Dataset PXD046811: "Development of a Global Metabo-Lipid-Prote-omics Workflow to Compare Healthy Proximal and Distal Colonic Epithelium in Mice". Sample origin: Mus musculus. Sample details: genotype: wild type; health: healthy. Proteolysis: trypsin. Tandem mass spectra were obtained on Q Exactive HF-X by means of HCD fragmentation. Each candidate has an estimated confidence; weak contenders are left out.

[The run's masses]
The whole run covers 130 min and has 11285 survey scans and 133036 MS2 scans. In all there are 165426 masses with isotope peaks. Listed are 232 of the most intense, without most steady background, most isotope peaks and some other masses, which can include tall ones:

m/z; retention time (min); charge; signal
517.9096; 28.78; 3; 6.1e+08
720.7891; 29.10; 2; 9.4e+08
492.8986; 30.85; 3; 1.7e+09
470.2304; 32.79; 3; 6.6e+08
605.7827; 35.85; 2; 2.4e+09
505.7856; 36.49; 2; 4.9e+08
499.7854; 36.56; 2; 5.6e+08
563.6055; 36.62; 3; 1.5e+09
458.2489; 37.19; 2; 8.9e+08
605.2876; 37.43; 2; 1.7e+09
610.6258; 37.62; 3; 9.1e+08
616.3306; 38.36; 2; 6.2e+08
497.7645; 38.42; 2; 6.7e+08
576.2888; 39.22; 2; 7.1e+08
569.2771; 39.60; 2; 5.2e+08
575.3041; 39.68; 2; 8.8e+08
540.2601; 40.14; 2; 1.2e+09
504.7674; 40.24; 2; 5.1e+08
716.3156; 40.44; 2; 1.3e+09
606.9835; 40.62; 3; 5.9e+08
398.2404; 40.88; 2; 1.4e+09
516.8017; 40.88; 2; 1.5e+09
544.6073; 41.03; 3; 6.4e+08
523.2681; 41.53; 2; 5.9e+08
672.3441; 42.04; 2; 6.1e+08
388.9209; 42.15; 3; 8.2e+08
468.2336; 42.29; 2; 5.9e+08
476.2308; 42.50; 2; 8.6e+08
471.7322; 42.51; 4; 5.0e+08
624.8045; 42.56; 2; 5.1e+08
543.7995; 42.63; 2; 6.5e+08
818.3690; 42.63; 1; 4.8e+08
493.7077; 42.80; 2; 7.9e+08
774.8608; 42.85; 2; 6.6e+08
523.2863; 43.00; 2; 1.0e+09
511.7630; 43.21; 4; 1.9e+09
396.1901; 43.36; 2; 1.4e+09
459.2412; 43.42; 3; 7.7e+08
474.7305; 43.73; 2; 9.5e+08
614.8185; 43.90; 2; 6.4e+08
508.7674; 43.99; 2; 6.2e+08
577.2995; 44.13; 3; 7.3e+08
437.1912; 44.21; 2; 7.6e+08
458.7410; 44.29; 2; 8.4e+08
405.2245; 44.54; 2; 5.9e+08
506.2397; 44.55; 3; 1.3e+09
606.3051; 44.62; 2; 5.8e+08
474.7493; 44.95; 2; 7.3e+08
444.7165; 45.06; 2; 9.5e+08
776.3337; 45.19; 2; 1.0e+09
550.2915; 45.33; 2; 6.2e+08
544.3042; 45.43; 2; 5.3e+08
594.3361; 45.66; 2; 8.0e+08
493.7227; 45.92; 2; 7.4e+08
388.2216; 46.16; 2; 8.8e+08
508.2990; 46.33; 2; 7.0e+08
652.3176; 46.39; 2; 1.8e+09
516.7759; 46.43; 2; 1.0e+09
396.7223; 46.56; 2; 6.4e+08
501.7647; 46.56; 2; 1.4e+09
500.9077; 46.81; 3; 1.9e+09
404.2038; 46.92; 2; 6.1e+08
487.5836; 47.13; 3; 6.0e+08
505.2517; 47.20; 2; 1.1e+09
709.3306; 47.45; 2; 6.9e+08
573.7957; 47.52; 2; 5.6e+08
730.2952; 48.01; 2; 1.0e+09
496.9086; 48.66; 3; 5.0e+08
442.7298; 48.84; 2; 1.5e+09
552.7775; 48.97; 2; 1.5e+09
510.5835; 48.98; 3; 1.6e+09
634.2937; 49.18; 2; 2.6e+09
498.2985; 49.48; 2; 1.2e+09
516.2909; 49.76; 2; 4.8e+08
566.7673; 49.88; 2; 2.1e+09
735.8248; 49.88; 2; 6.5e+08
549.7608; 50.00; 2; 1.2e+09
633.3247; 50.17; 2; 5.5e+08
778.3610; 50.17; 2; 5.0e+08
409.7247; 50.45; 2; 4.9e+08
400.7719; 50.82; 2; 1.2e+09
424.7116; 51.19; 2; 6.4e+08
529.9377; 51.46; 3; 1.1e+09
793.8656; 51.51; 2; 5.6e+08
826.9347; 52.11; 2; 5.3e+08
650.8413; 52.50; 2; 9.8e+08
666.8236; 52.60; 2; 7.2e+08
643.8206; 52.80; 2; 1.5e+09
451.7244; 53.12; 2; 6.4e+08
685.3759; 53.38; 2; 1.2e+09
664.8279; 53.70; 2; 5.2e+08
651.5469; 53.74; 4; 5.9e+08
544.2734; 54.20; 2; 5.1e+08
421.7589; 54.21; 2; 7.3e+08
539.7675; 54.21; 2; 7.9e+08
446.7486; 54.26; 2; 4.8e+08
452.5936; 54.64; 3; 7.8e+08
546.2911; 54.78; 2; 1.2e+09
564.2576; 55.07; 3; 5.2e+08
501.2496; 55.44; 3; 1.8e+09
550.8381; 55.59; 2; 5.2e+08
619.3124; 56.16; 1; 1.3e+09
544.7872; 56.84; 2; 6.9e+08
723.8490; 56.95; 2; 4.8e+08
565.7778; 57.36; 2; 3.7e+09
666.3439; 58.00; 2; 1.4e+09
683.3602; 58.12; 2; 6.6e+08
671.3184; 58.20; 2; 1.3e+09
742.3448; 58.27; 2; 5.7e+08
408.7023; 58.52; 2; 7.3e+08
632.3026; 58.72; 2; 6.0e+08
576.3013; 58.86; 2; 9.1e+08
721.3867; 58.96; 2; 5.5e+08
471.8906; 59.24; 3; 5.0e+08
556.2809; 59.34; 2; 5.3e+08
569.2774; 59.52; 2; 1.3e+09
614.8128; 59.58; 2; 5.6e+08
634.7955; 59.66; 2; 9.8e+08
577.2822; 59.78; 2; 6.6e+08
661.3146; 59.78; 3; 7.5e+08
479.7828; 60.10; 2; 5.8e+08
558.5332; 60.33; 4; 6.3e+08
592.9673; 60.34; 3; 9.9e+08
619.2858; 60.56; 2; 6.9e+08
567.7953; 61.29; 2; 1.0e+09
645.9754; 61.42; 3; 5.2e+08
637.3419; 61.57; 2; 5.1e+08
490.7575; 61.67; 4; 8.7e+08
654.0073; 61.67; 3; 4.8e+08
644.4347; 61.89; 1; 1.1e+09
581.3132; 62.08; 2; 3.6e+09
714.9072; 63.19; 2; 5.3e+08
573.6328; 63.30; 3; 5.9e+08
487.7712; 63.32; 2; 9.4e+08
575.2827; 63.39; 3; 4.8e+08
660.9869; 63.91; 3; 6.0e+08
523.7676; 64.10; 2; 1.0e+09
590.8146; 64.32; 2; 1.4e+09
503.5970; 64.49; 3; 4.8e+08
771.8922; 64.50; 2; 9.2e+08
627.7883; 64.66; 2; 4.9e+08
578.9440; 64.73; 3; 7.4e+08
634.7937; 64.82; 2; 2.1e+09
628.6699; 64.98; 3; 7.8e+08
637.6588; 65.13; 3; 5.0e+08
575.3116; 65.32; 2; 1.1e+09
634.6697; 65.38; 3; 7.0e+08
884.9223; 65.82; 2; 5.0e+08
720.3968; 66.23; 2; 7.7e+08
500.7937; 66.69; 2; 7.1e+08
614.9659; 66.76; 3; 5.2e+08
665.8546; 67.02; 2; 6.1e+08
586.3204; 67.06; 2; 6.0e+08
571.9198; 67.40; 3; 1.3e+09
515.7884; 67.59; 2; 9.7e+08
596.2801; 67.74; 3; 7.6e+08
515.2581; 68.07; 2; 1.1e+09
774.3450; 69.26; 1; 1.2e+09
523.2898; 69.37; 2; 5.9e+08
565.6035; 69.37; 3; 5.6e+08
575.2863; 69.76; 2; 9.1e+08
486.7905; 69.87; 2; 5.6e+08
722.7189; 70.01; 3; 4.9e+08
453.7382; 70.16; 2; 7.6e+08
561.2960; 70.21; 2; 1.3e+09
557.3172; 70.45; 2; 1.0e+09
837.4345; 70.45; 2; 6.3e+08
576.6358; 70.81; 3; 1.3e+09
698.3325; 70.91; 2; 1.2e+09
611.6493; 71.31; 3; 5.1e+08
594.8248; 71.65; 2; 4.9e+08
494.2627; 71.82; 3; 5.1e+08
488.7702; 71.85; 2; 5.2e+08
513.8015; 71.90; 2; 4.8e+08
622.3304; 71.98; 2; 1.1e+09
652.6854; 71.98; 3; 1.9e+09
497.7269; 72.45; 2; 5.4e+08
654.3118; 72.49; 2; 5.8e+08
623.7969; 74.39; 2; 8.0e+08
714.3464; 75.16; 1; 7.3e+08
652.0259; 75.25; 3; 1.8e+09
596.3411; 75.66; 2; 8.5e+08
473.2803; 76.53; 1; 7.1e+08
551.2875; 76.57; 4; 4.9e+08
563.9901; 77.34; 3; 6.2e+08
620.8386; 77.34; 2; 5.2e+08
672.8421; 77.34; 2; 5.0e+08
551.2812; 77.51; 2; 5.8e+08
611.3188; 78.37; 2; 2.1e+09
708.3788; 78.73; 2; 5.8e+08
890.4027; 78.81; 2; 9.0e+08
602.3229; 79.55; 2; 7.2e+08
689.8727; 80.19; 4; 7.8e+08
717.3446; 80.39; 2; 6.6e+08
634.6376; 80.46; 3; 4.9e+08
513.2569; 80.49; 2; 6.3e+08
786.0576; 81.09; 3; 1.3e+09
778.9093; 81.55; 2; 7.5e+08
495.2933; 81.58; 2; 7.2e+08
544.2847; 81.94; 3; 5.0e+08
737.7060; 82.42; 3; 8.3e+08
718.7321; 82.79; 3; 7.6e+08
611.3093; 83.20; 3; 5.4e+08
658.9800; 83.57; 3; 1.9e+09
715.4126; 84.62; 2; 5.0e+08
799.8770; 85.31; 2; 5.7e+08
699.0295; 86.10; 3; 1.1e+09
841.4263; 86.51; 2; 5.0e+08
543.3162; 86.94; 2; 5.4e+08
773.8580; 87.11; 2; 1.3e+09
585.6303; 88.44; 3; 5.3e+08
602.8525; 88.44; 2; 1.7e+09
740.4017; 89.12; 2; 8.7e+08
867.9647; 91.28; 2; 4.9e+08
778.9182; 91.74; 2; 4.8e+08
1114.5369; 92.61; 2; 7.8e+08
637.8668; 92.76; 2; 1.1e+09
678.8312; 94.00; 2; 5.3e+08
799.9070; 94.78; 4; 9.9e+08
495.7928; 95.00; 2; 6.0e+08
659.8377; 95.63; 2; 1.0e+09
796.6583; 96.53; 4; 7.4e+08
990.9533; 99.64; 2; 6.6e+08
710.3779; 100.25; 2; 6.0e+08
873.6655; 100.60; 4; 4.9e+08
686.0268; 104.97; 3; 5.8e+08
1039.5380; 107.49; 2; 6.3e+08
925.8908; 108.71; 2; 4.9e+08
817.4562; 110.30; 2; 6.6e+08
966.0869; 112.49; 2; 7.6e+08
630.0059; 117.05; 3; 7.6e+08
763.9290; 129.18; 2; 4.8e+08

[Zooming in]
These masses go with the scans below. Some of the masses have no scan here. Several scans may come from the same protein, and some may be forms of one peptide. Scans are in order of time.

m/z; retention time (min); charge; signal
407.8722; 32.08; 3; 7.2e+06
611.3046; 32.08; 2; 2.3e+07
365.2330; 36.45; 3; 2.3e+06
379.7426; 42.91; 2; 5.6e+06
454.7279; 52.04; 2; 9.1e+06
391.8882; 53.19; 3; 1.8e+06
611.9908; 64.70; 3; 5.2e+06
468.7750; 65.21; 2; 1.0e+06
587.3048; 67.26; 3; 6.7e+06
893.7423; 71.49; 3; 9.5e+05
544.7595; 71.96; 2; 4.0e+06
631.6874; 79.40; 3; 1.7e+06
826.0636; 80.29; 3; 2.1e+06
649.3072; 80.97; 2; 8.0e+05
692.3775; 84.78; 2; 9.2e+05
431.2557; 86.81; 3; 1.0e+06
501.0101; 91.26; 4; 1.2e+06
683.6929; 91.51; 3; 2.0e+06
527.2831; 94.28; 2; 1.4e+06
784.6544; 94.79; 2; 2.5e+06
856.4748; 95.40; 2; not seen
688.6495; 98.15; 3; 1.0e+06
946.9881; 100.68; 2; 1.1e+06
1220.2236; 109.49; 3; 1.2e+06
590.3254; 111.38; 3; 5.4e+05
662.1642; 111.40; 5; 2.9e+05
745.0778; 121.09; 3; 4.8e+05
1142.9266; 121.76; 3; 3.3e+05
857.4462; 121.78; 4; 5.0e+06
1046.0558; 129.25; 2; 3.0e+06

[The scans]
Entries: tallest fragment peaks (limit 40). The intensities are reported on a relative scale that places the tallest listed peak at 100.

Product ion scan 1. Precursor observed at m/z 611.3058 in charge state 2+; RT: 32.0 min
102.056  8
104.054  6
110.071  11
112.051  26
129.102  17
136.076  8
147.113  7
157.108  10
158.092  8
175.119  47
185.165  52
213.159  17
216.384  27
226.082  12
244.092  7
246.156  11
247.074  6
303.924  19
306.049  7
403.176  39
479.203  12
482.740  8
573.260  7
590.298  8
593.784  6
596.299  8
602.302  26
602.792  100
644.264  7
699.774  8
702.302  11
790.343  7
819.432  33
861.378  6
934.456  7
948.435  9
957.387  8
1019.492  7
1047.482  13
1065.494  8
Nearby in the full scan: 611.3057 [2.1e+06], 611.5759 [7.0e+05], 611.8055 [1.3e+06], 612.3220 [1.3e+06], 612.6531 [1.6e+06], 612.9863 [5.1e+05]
Proposed sequence: RMDASASAASVR
Conf.: 99%
Fragment ions:
ion	m/z
Imm-M	104.054
y1-H2O	157.108
y1-NH3	158.092
y1	175.119
int(MD)	247.074
b3	403.176
precursor-H2O++	602.302
precursor-NH3++	602.792
b8	790.343
y9	819.432
b9	861.378
y10	934.456
b10	948.435
a11	1019.492
b11	1047.482
y11	1065.494

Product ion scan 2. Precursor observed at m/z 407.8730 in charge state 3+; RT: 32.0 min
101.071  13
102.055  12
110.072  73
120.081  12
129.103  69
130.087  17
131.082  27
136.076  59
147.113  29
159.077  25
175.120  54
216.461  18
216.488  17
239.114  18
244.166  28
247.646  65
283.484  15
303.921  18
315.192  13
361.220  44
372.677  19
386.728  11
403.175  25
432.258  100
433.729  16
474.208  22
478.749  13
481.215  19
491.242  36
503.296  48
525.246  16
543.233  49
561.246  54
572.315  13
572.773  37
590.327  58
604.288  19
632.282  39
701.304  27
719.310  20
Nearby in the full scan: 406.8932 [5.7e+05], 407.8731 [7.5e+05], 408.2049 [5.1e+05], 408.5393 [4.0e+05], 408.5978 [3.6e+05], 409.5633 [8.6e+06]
Proposed sequence: RMDASASAASVR
Conf.: 99%
Fragment ions:
ion	m/z
int(AS-CO)	131.082
int(AS)	159.077
y1	175.120
y3	361.220
b3	403.175
y4	432.258
b4	474.208
y5	503.296
b5-H2O	543.233
b5	561.246
y6-H2O	572.315
y6	590.327
a6	604.288
b6	632.282
b7-H2O	701.304
b7	719.310

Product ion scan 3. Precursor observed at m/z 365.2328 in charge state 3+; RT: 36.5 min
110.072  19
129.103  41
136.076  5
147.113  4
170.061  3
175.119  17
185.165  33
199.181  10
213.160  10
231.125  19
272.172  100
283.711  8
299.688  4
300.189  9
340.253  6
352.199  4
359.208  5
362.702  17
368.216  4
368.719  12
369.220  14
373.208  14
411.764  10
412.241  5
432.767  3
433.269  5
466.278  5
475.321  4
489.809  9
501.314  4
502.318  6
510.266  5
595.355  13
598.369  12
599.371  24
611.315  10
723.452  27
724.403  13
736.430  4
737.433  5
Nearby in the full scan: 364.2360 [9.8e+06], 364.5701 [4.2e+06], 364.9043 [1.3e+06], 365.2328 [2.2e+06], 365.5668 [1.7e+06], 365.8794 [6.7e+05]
Proposed sequence: VKRPLLDPR
Conf.: 85%
Alternative assignments: something else (15%)
Fragment ions:
ion	m/z
y1	175.119
y2	272.172
b7++	411.764
y5-H2O	595.355

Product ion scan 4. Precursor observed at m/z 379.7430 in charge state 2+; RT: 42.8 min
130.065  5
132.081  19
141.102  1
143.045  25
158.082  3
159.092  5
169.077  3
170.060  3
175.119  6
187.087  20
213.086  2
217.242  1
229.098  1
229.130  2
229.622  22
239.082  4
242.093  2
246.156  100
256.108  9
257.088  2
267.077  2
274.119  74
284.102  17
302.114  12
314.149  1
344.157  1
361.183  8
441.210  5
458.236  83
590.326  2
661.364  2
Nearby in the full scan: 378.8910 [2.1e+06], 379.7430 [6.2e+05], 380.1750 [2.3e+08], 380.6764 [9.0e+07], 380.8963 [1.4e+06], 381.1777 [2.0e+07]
Proposed sequence: KGIEALK
Conf.: 60%
Alternative assignments: something else (40%)
Fragment ions: no ion series assigned

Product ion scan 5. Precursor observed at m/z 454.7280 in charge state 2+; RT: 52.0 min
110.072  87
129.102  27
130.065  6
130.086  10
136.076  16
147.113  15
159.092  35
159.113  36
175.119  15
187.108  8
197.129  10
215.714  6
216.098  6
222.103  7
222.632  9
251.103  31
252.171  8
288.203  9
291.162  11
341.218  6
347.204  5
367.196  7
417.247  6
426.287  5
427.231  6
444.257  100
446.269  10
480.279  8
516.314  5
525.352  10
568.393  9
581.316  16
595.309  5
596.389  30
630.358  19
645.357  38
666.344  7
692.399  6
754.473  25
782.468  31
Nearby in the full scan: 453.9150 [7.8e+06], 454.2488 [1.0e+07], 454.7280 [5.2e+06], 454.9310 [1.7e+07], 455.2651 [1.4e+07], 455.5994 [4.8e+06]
Proposed sequence: DYNVEIR
Conf.: 90%
Fragment ions:
ion	m/z
Imm-Y	136.076
y1	175.119
a2	251.103
y2	288.203
y3	417.247
y4	516.314
y5	630.358
Likely co-fragmented peptide: RVGIVAWHPTAR/3 at m/z 454.93, with y3 347.204, y4 444.257, b5 525.352, y5 581.316, b6 596.389, b7 782.468

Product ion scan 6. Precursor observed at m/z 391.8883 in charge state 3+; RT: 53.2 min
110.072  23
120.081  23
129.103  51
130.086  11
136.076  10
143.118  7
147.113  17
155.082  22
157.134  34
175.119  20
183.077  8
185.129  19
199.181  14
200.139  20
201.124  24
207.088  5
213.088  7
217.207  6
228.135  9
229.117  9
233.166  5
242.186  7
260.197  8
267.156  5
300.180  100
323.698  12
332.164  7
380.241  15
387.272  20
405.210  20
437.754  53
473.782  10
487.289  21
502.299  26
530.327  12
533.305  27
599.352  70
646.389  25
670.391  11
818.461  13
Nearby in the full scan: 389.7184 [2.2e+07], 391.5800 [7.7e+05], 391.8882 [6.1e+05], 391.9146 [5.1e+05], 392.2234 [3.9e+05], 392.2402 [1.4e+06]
Proposed sequence: EAVDILKTER
Conf.: 99%
Fragment ions:
ion	m/z
y1	175.119
b2-H2O	183.077
y4++	267.156
y5++	323.698
y6++	380.241
y3	405.210
y7++	437.754
y8++	487.289
y4	533.305
y5	646.389

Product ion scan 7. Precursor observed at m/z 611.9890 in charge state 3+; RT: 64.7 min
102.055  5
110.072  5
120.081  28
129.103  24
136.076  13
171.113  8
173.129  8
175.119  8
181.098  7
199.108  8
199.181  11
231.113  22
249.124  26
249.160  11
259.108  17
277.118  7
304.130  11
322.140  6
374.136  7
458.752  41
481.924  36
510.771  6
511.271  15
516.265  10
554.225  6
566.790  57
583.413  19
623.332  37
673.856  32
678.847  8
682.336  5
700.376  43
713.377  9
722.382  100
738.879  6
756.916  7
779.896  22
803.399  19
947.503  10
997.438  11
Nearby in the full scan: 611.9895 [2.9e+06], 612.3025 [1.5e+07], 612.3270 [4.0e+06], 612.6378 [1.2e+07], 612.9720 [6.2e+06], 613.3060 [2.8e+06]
Proposed sequence: SSFLPEEEKKELLER
Conf.: 60%
Alternative assignments: something else (40%)
Fragment ions:
ion	m/z
Imm-E	102.055
Imm-F	120.081
y1	175.119
b3-H2O	304.130
b3	322.140
y11++	700.376
y12++	756.916

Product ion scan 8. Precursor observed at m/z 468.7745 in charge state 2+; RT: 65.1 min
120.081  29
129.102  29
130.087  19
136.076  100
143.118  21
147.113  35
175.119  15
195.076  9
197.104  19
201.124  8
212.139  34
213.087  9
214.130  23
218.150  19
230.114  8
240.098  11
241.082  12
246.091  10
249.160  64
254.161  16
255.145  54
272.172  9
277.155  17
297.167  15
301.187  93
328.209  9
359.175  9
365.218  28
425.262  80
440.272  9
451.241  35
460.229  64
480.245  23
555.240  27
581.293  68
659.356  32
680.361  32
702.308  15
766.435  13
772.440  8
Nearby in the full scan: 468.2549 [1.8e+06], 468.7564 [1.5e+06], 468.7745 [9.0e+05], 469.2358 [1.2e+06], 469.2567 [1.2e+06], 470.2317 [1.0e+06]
Proposed sequence: AVYLTLEK
Conf.: 90%
Fragment ions:
ion	m/z
y1-H2O	129.102
y1-NH3	130.087
Imm-Y	136.076
a2	143.118
y1	147.113
y6	766.435

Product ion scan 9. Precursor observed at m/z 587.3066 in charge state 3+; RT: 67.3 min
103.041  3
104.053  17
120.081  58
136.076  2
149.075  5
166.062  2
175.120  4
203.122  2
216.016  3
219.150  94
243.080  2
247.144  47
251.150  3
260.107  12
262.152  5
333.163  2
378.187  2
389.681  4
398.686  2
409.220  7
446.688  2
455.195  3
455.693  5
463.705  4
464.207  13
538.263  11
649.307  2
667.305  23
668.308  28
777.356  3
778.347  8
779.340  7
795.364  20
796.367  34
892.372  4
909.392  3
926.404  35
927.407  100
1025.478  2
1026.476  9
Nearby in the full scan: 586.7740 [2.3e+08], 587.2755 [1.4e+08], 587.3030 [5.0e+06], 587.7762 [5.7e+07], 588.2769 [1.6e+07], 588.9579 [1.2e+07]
Proposed sequence: IHYLLNEDIMKNEK
Conf.: 45%
Alternative assignments: something else (55%)
Fragment ions:
ion	m/z
Imm-M	104.053
Imm-Y	136.076
b2	251.150
Likely co-fragmented peptide: FVMQEEFSR/2 at m/z 586.77, with y1 175.120, b2 247.144, y2 262.152, b3 378.187, y3 409.220, y4 538.263, y5 667.305, y6 795.364, y7 926.404, y8 1025.478

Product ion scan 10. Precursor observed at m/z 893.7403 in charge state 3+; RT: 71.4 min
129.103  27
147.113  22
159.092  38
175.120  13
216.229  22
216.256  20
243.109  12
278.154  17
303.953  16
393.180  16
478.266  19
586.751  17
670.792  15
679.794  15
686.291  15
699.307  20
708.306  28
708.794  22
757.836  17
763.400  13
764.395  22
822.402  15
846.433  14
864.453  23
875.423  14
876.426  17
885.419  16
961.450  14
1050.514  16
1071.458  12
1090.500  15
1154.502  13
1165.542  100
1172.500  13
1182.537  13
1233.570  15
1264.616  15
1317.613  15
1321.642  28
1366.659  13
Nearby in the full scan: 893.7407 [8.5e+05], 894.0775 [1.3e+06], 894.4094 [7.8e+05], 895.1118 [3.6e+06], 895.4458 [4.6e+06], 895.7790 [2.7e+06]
Proposed sequence: AKHTQESC(cam)ETWGVN(deam)GETGTLVDMK
Conf.: 90%
Fragment ions:
ion	m/z
y1-H2O	129.103
y1	147.113
Imm-W	159.092
y2	278.154
y3	393.180
b10++	586.751
b11-H2O++	670.792
b11++	679.794
b12-H2O++	699.307
b12++	708.306
b13++	757.836
y7	763.400
y8-H2O	846.433
y8	864.453
y10	1050.514
b9	1071.458
b10-H2O	1154.502
y11	1165.542
b10	1172.500
y12	1264.616
y13	1321.642

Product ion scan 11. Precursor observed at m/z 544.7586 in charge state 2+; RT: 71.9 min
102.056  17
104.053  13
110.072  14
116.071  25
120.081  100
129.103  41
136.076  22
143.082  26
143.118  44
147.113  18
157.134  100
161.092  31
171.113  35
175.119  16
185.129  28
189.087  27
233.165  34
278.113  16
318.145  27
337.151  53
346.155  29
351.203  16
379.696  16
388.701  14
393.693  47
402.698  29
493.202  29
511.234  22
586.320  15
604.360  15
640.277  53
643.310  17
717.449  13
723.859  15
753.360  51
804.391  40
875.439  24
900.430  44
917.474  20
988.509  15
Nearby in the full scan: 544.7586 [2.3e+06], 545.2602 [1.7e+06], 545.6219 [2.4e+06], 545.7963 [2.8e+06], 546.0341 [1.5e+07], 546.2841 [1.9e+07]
Proposed sequence: STFIEC(cam)FGK
Conf.: 99%
Fragment ions:
ion	m/z
Imm-E	102.056
Imm-F	120.081
y1-H2O	129.103
y1	147.113
a2	161.092
b2	189.087
b3-H2O	318.145
y3	351.203
y4	511.234
y5	640.277
y6	753.360
y7	900.430

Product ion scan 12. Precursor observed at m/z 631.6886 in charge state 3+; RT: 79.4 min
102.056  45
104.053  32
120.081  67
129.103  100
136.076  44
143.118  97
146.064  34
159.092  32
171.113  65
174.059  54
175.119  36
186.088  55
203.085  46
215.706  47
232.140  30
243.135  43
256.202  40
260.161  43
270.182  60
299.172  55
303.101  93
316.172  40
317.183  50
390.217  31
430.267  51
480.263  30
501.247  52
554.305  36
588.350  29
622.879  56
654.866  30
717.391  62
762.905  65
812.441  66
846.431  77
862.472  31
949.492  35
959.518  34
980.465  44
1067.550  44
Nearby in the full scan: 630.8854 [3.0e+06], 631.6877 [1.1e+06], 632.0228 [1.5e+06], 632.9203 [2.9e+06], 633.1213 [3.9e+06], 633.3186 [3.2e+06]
Proposed sequence: GLVVTDIKAEDVVLEHR
Conf.: 90%
Fragment ions:
ion	m/z
Imm-E	102.056
a2	143.118
b2	171.113
y1	175.119
b3	270.182
y4	554.305
y11++	654.866
y13++	762.905
y14++	812.441
y9	1067.550

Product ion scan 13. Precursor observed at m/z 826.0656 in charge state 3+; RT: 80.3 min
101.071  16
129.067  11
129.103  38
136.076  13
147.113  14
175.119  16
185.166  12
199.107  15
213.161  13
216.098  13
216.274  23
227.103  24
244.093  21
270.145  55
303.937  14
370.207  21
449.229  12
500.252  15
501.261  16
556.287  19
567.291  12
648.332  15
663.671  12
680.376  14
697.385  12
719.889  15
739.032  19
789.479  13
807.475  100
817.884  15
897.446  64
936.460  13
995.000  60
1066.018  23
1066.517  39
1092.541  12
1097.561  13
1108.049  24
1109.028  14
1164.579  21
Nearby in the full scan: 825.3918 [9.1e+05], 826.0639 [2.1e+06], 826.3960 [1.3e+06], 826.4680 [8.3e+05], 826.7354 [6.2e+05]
Proposed sequence: SSSPEPVTHLKWDDPYYDIAR
Conf.: 60%
Alternative assignments: something else (40%)
Fragment ions:
ion	m/z
Imm-Y	136.076
y1	175.119
b3-H2O	244.093
y7++	449.229
y18+++	739.032
y7	897.446
y16++	995.000
y18++	1108.049

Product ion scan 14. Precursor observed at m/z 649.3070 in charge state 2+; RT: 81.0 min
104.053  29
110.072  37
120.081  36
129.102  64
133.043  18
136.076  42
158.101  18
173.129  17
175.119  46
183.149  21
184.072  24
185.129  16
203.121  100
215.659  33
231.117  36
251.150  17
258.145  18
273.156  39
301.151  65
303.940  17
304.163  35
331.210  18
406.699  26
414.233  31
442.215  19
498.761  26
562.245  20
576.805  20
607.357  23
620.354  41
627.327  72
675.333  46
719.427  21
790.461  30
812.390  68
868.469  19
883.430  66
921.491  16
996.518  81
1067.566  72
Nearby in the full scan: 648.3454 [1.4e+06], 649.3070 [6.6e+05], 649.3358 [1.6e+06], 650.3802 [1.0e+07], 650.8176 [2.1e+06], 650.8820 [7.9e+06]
Proposed sequence: DTC(cam)MAVGFLQR
Conf.: 99%
Fragment ions:
ion	m/z
Imm-M	104.053
Imm-F	120.081
Imm-C(cam)	133.043
y1	175.119
y5	620.354
y6	719.427
y7	790.461
Likely co-fragmented peptide: MVAGANFYIVGR/2 at m/z 649.34, with b2 231.117, y3 331.210, y5 607.357, y7 868.469, y10 1067.566

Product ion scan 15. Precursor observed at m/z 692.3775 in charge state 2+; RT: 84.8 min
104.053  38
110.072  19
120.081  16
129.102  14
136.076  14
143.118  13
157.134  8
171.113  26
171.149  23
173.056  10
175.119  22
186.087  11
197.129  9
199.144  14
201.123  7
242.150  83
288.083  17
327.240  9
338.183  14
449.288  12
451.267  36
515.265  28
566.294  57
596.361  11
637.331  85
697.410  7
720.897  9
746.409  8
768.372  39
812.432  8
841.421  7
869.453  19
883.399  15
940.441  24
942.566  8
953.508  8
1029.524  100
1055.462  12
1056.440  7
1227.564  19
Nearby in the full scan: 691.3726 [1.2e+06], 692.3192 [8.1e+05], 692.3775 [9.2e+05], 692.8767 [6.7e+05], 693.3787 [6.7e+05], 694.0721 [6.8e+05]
Proposed sequence: GIALPADTVEELR
Conf.: 90%
Fragment ions:
ion	m/z
a2	143.118
b2	171.113
y1	175.119
b3	242.150
y9++	515.265
y6	746.409
y9	1029.524

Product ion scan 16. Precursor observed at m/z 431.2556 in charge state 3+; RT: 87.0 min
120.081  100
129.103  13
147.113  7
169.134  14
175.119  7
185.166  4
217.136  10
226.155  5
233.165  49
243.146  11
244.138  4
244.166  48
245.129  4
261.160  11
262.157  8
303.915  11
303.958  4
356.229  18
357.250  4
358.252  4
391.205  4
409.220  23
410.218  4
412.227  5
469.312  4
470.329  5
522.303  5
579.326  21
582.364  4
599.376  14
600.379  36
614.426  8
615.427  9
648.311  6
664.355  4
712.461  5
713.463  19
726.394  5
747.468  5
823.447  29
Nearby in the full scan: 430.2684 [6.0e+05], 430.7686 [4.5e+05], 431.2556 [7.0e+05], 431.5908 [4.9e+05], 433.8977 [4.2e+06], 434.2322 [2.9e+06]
Proposed sequence: INKIPFGIFSR
Conf.: 99%
Fragment ions:
ion	m/z
Imm-F	120.081
y1	175.119
b4-H2O++	226.155
int(IF-CO)	233.165
int(NK)	243.146
y2-H2O	244.138
int(PF)	245.129
int(IF)	261.160
b3	356.229
y3-H2O	391.205
y3	409.220
y7++	412.227
b4	469.312
y4	522.303
y5	579.326
y6	726.394
y7	823.447

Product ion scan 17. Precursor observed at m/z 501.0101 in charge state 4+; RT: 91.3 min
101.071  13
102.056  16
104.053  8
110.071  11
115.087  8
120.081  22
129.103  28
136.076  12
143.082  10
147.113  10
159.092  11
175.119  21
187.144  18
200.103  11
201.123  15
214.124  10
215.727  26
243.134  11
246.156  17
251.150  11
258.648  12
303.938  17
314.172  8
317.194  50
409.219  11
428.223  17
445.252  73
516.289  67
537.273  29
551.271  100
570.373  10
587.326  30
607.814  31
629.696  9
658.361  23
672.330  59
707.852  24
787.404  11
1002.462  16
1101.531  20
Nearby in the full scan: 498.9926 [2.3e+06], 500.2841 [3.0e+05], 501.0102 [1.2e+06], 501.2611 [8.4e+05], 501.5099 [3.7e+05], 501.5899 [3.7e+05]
Proposed sequence: LHEDHLEQVLEAAAQAAR
Conf.: 99%
Fragment ions:
ion	m/z
Imm-Q	101.071
Imm-E	102.056
Imm-H	110.071
int(AA-CO)	115.087
int(AA)	143.082
y1	175.119
int(AQ)	200.103
int(LE)	243.134
y2	246.156
b2	251.150
y5++	258.648
int(LEA)	314.172
y3	317.194
y4-NH3	428.223
y4	445.252
y5	516.289
b9++	551.271
y6	587.326
b10++	607.814
y7	658.361
b11++	672.330
b12++	707.852
y8	787.404
b8	1002.462
b9	1101.531

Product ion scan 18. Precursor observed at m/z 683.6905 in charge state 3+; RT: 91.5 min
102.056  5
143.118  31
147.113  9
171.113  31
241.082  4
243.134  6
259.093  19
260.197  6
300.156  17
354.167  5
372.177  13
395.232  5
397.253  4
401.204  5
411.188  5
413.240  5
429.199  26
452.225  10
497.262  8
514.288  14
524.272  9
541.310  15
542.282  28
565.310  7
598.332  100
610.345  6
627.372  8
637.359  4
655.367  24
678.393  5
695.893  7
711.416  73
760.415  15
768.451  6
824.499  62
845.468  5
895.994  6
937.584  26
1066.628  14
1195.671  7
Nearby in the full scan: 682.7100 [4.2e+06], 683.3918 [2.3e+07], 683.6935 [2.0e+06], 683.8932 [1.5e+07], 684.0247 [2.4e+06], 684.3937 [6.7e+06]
Proposed sequence: EETGIEASQLTIIEGFRR
Conf.: 60%
Alternative assignments: something else (40%)
Fragment ions:
ion	m/z
a1	102.056
b2-H2O	241.082
b2	259.093
y12++	695.893
y13++	760.415
y15++	845.468
y16++	895.994
Likely co-fragmented peptide: GLEELLIGGSHLK/2 at m/z 683.39, with y1 147.113, b2 171.113, y2 260.197, b3 300.156, y3 397.253, b4 429.199, y5 541.310, b5 542.282, y6 598.332, b6 655.367, y7 711.416, b7 768.451, y8 824.499, y9 937.584, y10 1066.628, y11 1195.671

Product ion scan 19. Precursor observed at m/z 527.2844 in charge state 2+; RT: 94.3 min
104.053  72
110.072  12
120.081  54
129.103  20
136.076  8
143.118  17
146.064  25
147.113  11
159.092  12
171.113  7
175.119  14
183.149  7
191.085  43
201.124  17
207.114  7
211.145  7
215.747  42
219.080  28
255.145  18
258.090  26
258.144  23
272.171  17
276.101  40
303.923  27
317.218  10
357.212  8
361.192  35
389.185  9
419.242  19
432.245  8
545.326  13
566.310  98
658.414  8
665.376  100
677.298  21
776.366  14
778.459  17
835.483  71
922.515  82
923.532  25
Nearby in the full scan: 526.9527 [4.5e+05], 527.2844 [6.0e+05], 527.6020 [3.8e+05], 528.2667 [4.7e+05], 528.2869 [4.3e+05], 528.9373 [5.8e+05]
Proposed sequence: MSGLVFFPR
Conf.: 99%
Fragment ions:
ion	m/z
Imm-M	104.053
Imm-F	120.081
int(GL-CO)	143.118
int(GL)	171.113
y1	175.119
a2	191.085
b2	219.080
y2-NH3	255.145
b3-H2O	258.090
int(SGL)	258.144
y2	272.171
b3	276.101
int(SGLV)	357.212
a4	361.192
b4	389.185
y3	419.242
y4	566.310
y5	665.376
y6	778.459
y7	835.483
y8	922.515

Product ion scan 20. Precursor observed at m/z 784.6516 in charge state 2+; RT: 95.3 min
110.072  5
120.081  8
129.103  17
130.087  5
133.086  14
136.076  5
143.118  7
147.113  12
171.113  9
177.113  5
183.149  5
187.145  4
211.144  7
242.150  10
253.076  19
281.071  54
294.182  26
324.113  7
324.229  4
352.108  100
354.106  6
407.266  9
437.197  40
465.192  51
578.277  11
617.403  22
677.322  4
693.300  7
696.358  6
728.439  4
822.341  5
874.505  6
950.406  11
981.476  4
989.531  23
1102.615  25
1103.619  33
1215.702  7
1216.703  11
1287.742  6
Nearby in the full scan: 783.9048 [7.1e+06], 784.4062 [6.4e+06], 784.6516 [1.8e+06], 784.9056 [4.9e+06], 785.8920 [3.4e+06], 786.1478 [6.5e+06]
Proposed sequence: unknown

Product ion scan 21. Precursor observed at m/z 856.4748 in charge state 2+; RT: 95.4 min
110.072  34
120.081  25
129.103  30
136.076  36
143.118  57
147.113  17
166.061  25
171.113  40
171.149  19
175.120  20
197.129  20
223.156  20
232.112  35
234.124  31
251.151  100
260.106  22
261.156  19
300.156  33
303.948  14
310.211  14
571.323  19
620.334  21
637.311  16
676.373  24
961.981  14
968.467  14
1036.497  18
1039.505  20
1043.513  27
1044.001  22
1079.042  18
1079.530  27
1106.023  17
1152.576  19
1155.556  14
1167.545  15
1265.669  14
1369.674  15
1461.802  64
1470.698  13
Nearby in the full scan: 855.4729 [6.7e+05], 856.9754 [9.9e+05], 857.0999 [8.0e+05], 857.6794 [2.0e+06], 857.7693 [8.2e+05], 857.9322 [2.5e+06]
Proposed sequence: LHPVILASIVDSYER
Conf.: 90%
Fragment ions:
ion	m/z
Imm-H	110.072
Imm-Y	136.076
y1	175.120
a2	223.156
b2	251.151
int(PVI)	310.211
y8	968.467
y9	1039.505
y10	1152.576
y11	1265.669
y13	1461.802

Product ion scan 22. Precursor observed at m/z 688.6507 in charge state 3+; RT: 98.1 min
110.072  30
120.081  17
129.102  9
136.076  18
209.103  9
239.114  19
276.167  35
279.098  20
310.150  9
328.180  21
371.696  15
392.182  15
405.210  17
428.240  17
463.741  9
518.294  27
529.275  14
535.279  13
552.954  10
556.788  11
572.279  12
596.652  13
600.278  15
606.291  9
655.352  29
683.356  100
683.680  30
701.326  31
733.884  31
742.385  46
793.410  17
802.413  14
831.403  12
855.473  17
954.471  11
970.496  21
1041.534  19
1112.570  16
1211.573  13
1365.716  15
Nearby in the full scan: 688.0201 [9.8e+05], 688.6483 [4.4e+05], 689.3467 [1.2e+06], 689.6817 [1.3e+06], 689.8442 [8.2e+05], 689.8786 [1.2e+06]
Proposed sequence: EMFEITGLHDVDQGWMR
Conf.: 60%
Alternative assignments: VTM(ox)EEAC(cam)RGTPC(cam)ERPVR (10%); something else (30%)
Fragment ions (best match):
ion	m/z
Imm-H	110.072
Imm-F	120.081

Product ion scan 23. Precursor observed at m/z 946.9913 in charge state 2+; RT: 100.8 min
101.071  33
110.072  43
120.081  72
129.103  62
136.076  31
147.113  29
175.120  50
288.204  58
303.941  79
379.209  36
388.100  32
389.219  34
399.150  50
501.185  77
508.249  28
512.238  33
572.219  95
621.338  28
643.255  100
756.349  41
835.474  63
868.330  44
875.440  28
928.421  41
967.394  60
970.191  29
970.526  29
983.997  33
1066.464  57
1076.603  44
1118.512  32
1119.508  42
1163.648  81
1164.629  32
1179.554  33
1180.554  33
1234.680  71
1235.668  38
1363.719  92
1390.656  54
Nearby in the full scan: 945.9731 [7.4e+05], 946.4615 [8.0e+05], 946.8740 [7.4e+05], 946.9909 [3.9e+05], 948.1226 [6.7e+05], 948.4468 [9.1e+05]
Proposed sequence: EETGIEASQLTIIEGFR
Conf.: 90%
Fragment ions:
ion	m/z
Imm-Q	101.071
Imm-F	120.081
y1	175.120
y3	379.209
b4-H2O	399.150
y4	508.249
b5-H2O	512.238
y5	621.338
y7	835.474
y9	1076.603
y10	1163.648
y11	1234.680
y12	1363.719

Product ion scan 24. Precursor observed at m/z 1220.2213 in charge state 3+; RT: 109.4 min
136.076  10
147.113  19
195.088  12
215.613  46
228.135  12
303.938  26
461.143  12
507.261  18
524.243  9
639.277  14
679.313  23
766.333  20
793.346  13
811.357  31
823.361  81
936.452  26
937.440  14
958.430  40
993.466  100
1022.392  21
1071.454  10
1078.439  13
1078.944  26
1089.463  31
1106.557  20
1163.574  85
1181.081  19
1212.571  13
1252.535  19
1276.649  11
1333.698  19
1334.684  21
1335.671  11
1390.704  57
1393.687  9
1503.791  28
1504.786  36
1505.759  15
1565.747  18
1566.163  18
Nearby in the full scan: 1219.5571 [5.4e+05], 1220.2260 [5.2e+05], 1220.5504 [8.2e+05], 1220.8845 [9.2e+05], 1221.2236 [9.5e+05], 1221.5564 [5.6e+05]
Proposed sequence: GHSELDTAFMYC(cam)DGQSENILGGLGLGLGSGDC(cam)TVK
Conf.: 99%
Fragment ions:
ion	m/z
Imm-Y	136.076
y1	147.113
b2	195.088
int(NI)	228.135
int(C(cam)DGQ)	461.143
y4	507.261
b5	524.243
b6	639.277
y6	679.313
y7	766.333
b8-H2O	793.346
b8	811.357
y8	823.361
y9	936.452
b9	958.430
y10	993.466
b10-H2O	1071.454
b19++	1078.439
b19++ isotope	1078.944
b10	1089.463
y11	1106.557
y12	1163.574
b11	1252.535
y13	1276.649
y14	1333.698
y15	1390.704
y16	1503.791
y16 isotope	1504.786

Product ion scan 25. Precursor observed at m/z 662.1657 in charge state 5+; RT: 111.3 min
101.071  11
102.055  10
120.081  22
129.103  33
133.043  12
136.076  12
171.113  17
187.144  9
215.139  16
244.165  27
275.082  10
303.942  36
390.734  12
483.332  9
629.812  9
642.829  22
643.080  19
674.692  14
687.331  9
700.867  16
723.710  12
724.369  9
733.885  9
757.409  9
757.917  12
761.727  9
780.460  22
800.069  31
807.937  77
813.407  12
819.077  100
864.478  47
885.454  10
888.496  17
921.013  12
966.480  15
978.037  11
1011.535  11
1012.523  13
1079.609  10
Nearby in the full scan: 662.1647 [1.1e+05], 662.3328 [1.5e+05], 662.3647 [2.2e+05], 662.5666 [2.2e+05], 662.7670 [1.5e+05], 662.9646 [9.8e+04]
Proposed sequence: IKQLPAEIGELC(cam)NLITLDVAHNQLEHLPK
Conf.: 90%
Fragment ions:
ion	m/z
Imm-Q	101.071
Imm-E	102.055
y1-H2O	129.103
Imm-C(cam)	133.043
y2	244.165
b7++	390.734
b4	483.332
y12++	700.867
b13++	733.885
y13++	757.409
y13++ isotope	757.917
b7	780.460
y14++	807.937
b16-H2O++	888.496
y16++	921.013
y17++	978.037
b10	1079.609

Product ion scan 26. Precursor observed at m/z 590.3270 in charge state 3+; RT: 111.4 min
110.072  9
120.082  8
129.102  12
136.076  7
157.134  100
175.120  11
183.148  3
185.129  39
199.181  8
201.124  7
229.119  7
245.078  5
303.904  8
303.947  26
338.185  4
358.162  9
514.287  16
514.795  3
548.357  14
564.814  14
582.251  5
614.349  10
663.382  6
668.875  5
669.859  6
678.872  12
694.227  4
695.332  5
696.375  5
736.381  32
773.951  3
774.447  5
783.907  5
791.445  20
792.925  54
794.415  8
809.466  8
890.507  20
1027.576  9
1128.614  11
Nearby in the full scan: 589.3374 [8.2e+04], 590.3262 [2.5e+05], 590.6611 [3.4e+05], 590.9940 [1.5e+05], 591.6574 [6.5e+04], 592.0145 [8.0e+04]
Proposed sequence: AILDEVTHVQDLFLR
Conf.: 99%
Fragment ions:
ion	m/z
Imm-H	110.072
Imm-F	120.082
a2	157.134
y1	175.120
b2	185.129
int(VT)	201.124
int(LD)	229.119
int(DE)	245.078
int(VTH)	338.185
int(LDE)	358.162
y8++	514.287
y4	548.357
y9++	564.814
y10++	614.349
y5	663.382
y11-H2O++	669.859
y11++	678.872
y12++	736.381
y13-H2O++	783.907
y6	791.445
y13++	792.925
y7	890.507
y8	1027.576
y9	1128.614

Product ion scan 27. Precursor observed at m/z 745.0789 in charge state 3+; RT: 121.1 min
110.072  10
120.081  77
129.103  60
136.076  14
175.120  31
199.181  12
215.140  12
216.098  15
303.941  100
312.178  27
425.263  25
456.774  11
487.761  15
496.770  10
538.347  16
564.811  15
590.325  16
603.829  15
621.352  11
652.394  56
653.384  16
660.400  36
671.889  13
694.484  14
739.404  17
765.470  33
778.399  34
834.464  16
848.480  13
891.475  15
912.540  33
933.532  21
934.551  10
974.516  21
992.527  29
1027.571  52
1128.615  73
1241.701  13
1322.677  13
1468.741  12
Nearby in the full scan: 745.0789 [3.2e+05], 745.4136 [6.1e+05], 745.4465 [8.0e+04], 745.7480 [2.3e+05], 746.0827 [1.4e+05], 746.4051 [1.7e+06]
Proposed sequence: KQSFVGMLTITDFINILHR
Conf.: 99%
Fragment ions:
ion	m/z
Imm-H	110.072
Imm-F	120.081
y1	175.120
int(LT)	215.140
int(QS)	216.098
y2	312.178
y3	425.263
y7++	456.774
b9-H2O++	487.761
b9++	496.770
y4	538.347
y9++	564.811
b5	590.325
b11++	603.829
y10++	621.352
y5	652.394
y11++	671.889
precursor-NH3+++	739.404
y6	765.470
b7	778.399
b8	891.475
y7	912.540
b9-H2O	974.516
b9	992.527
y8	1027.571
y9	1128.615
y10	1241.701
b13	1468.741

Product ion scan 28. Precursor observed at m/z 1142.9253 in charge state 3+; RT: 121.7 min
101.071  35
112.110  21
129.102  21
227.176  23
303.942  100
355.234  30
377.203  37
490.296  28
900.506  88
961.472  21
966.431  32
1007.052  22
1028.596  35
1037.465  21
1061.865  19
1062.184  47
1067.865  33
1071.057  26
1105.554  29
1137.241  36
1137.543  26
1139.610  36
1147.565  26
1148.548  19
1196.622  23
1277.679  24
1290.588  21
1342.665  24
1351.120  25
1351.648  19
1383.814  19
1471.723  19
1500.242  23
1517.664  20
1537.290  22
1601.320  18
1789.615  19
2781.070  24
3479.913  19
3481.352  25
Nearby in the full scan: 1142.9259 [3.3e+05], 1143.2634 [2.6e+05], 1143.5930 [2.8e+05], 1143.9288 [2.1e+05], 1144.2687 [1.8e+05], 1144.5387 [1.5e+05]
Proposed sequence: ILQMEEEYIHQLC(cam)EDIIQLKPDVVITEK
Conf.: 90%
Fragment ions:
ion	m/z
Imm-Q	101.071
y1-H2O	129.102
b2	227.176
b3	355.234
y3	377.203
y8	900.506
b15++	966.431
y17++	1007.052
y9	1028.596
precursor-NH3+++	1137.241
y19++	1139.610
y21++	1277.679

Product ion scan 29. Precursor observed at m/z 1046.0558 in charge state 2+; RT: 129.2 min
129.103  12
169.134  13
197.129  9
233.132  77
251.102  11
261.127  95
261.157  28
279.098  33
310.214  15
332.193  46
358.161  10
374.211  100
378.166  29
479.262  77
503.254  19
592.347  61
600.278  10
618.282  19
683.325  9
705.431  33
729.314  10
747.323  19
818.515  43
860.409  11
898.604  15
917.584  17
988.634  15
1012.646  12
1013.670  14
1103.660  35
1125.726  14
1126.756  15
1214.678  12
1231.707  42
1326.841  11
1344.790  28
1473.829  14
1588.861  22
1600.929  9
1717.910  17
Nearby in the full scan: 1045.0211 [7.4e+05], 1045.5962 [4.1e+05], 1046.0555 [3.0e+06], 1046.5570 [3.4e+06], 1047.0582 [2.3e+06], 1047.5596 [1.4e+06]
Proposed sequence: M(ox)LLEDELQDAVLLLFANK
Conf.: 99%
Fragment ions:
ion	m/z
y1-H2O	129.103
b2-CH4SO	197.129
a2	233.132
b2	261.127
y2	261.157
b3-CH4SO	310.214
y3	332.193
int(LED)	358.161
b3	374.211
y4	479.262
b4	503.254
y5	592.347
b5	618.282
b6-CH4SO	683.325
y6	705.431
b6-H2O	729.314
b6	747.323
y7	818.515
b7	860.409
y8	917.584
y11-NH3	1214.678
y11	1231.707
y12	1344.790
y13	1473.829
y14	1588.861
y15	1717.910

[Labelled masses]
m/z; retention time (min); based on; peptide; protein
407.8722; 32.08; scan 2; RMDASASAASVR; Akr7a2
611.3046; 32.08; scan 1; RMDASASAASVR; Akr7a2
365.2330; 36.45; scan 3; VKRPLLDPR; Nudcd1
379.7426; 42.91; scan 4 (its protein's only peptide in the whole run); KGIEALK (uncertain); Trit1, if the peptide is right (rests on one peptide)
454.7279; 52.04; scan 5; DYNVEIR; Nudt2
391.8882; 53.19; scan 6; EAVDILKTER; Ada
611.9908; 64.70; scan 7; SSFLPEEEKKELLER (uncertain); Ada, if the peptide is right
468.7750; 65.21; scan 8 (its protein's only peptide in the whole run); AVYLTLEK; Ttpal (rests on one peptide)
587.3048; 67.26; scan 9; IHYLLNEDIMKNEK (only a guess); Pzp, if the peptide is right
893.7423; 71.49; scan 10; AKHTQESC(cam)ETWGVN(deam)GETGTLVDMK; Cct3
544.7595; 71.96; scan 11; STFIEC(cam)FGK; Mmaa
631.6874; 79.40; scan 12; GLVVTDIKAEDVVLEHR; Chid1
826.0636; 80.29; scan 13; SSSPEPVTHLKWDDPYYDIAR (uncertain); Arhgap1, if the peptide is right
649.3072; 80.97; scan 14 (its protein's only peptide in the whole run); DTC(cam)MAVGFLQR; Noxa1 (rests on one peptide)
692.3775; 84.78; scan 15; GIALPADTVEELR; Ada
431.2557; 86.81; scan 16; INKIPFGIFSR; Shoc2
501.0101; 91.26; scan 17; LHEDHLEQVLEAAAQAAR; Exosc4
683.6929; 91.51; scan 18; EETGIEASQLTIIEGFRR (uncertain); Nudt2, if the peptide is right
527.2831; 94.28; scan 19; MSGLVFFPR; Exog
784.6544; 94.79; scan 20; unknown; -
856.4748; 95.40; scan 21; LHPVILASIVDSYER; Eif3f
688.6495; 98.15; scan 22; EMFEITGLHDVDQGWMR (uncertain); Chid1, if the peptide is right
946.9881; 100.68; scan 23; EETGIEASQLTIIEGFR; Nudt2
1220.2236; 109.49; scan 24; GHSELDTAFMYC(cam)DGQSENILGGLGLGLGSGDC(cam)TVK; Akr7a2
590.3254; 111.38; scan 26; AILDEVTHVQDLFLR; Rnf213
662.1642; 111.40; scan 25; IKQLPAEIGELC(cam)NLITLDVAHNQLEHLPK; Shoc2
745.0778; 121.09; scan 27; KQSFVGMLTITDFINILHR; Prkag1 (or a close relative)
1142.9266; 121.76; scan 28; ILQMEEEYIHQLC(cam)EDIIQLKPDVVITEK; Cct3
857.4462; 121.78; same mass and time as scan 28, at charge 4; ILQMEEEYIHQLC(cam)EDIIQLKPDVVITEK; Cct3
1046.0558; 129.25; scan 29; M(ox)LLEDELQDAVLLLFANK; Arf4

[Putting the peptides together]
- Scans 1, 2 and 24: 2 peptides of Aflatoxin B1 aldehyde reductase member 2 (Akr7a2, Q8CG76). These scans cover residues 58-69 and 75-109 of its 367 residues.
- Scans 5 and 23: 2 peptides of Bis(5'-nucleosyl)-tetraphosphatase [asymmetrical] (Nudt2, P56380). These scans cover residues 61-77 and 100-106 of its 147 residues. Scan 18 may belong here too.
- Scans 6 and 15: 2 peptides of Adenosine deaminase (Ada, P03958). These scans cover residues 35-47 and 226-235 of its 352 residues. Scan 7 may belong here too.
- Scans 10 and 28: 2 peptides of T-complex protein 1 subunit gamma (Cct3, P80318). These scans cover residues 267-294 and 468-491 of its 545 residues.
- Scans 16 and 25: 2 peptides of Leucine-rich repeat protein SHOC-2 (Shoc2, O88520). These scans cover residues 227-255 and 367-377 of its 582 residues.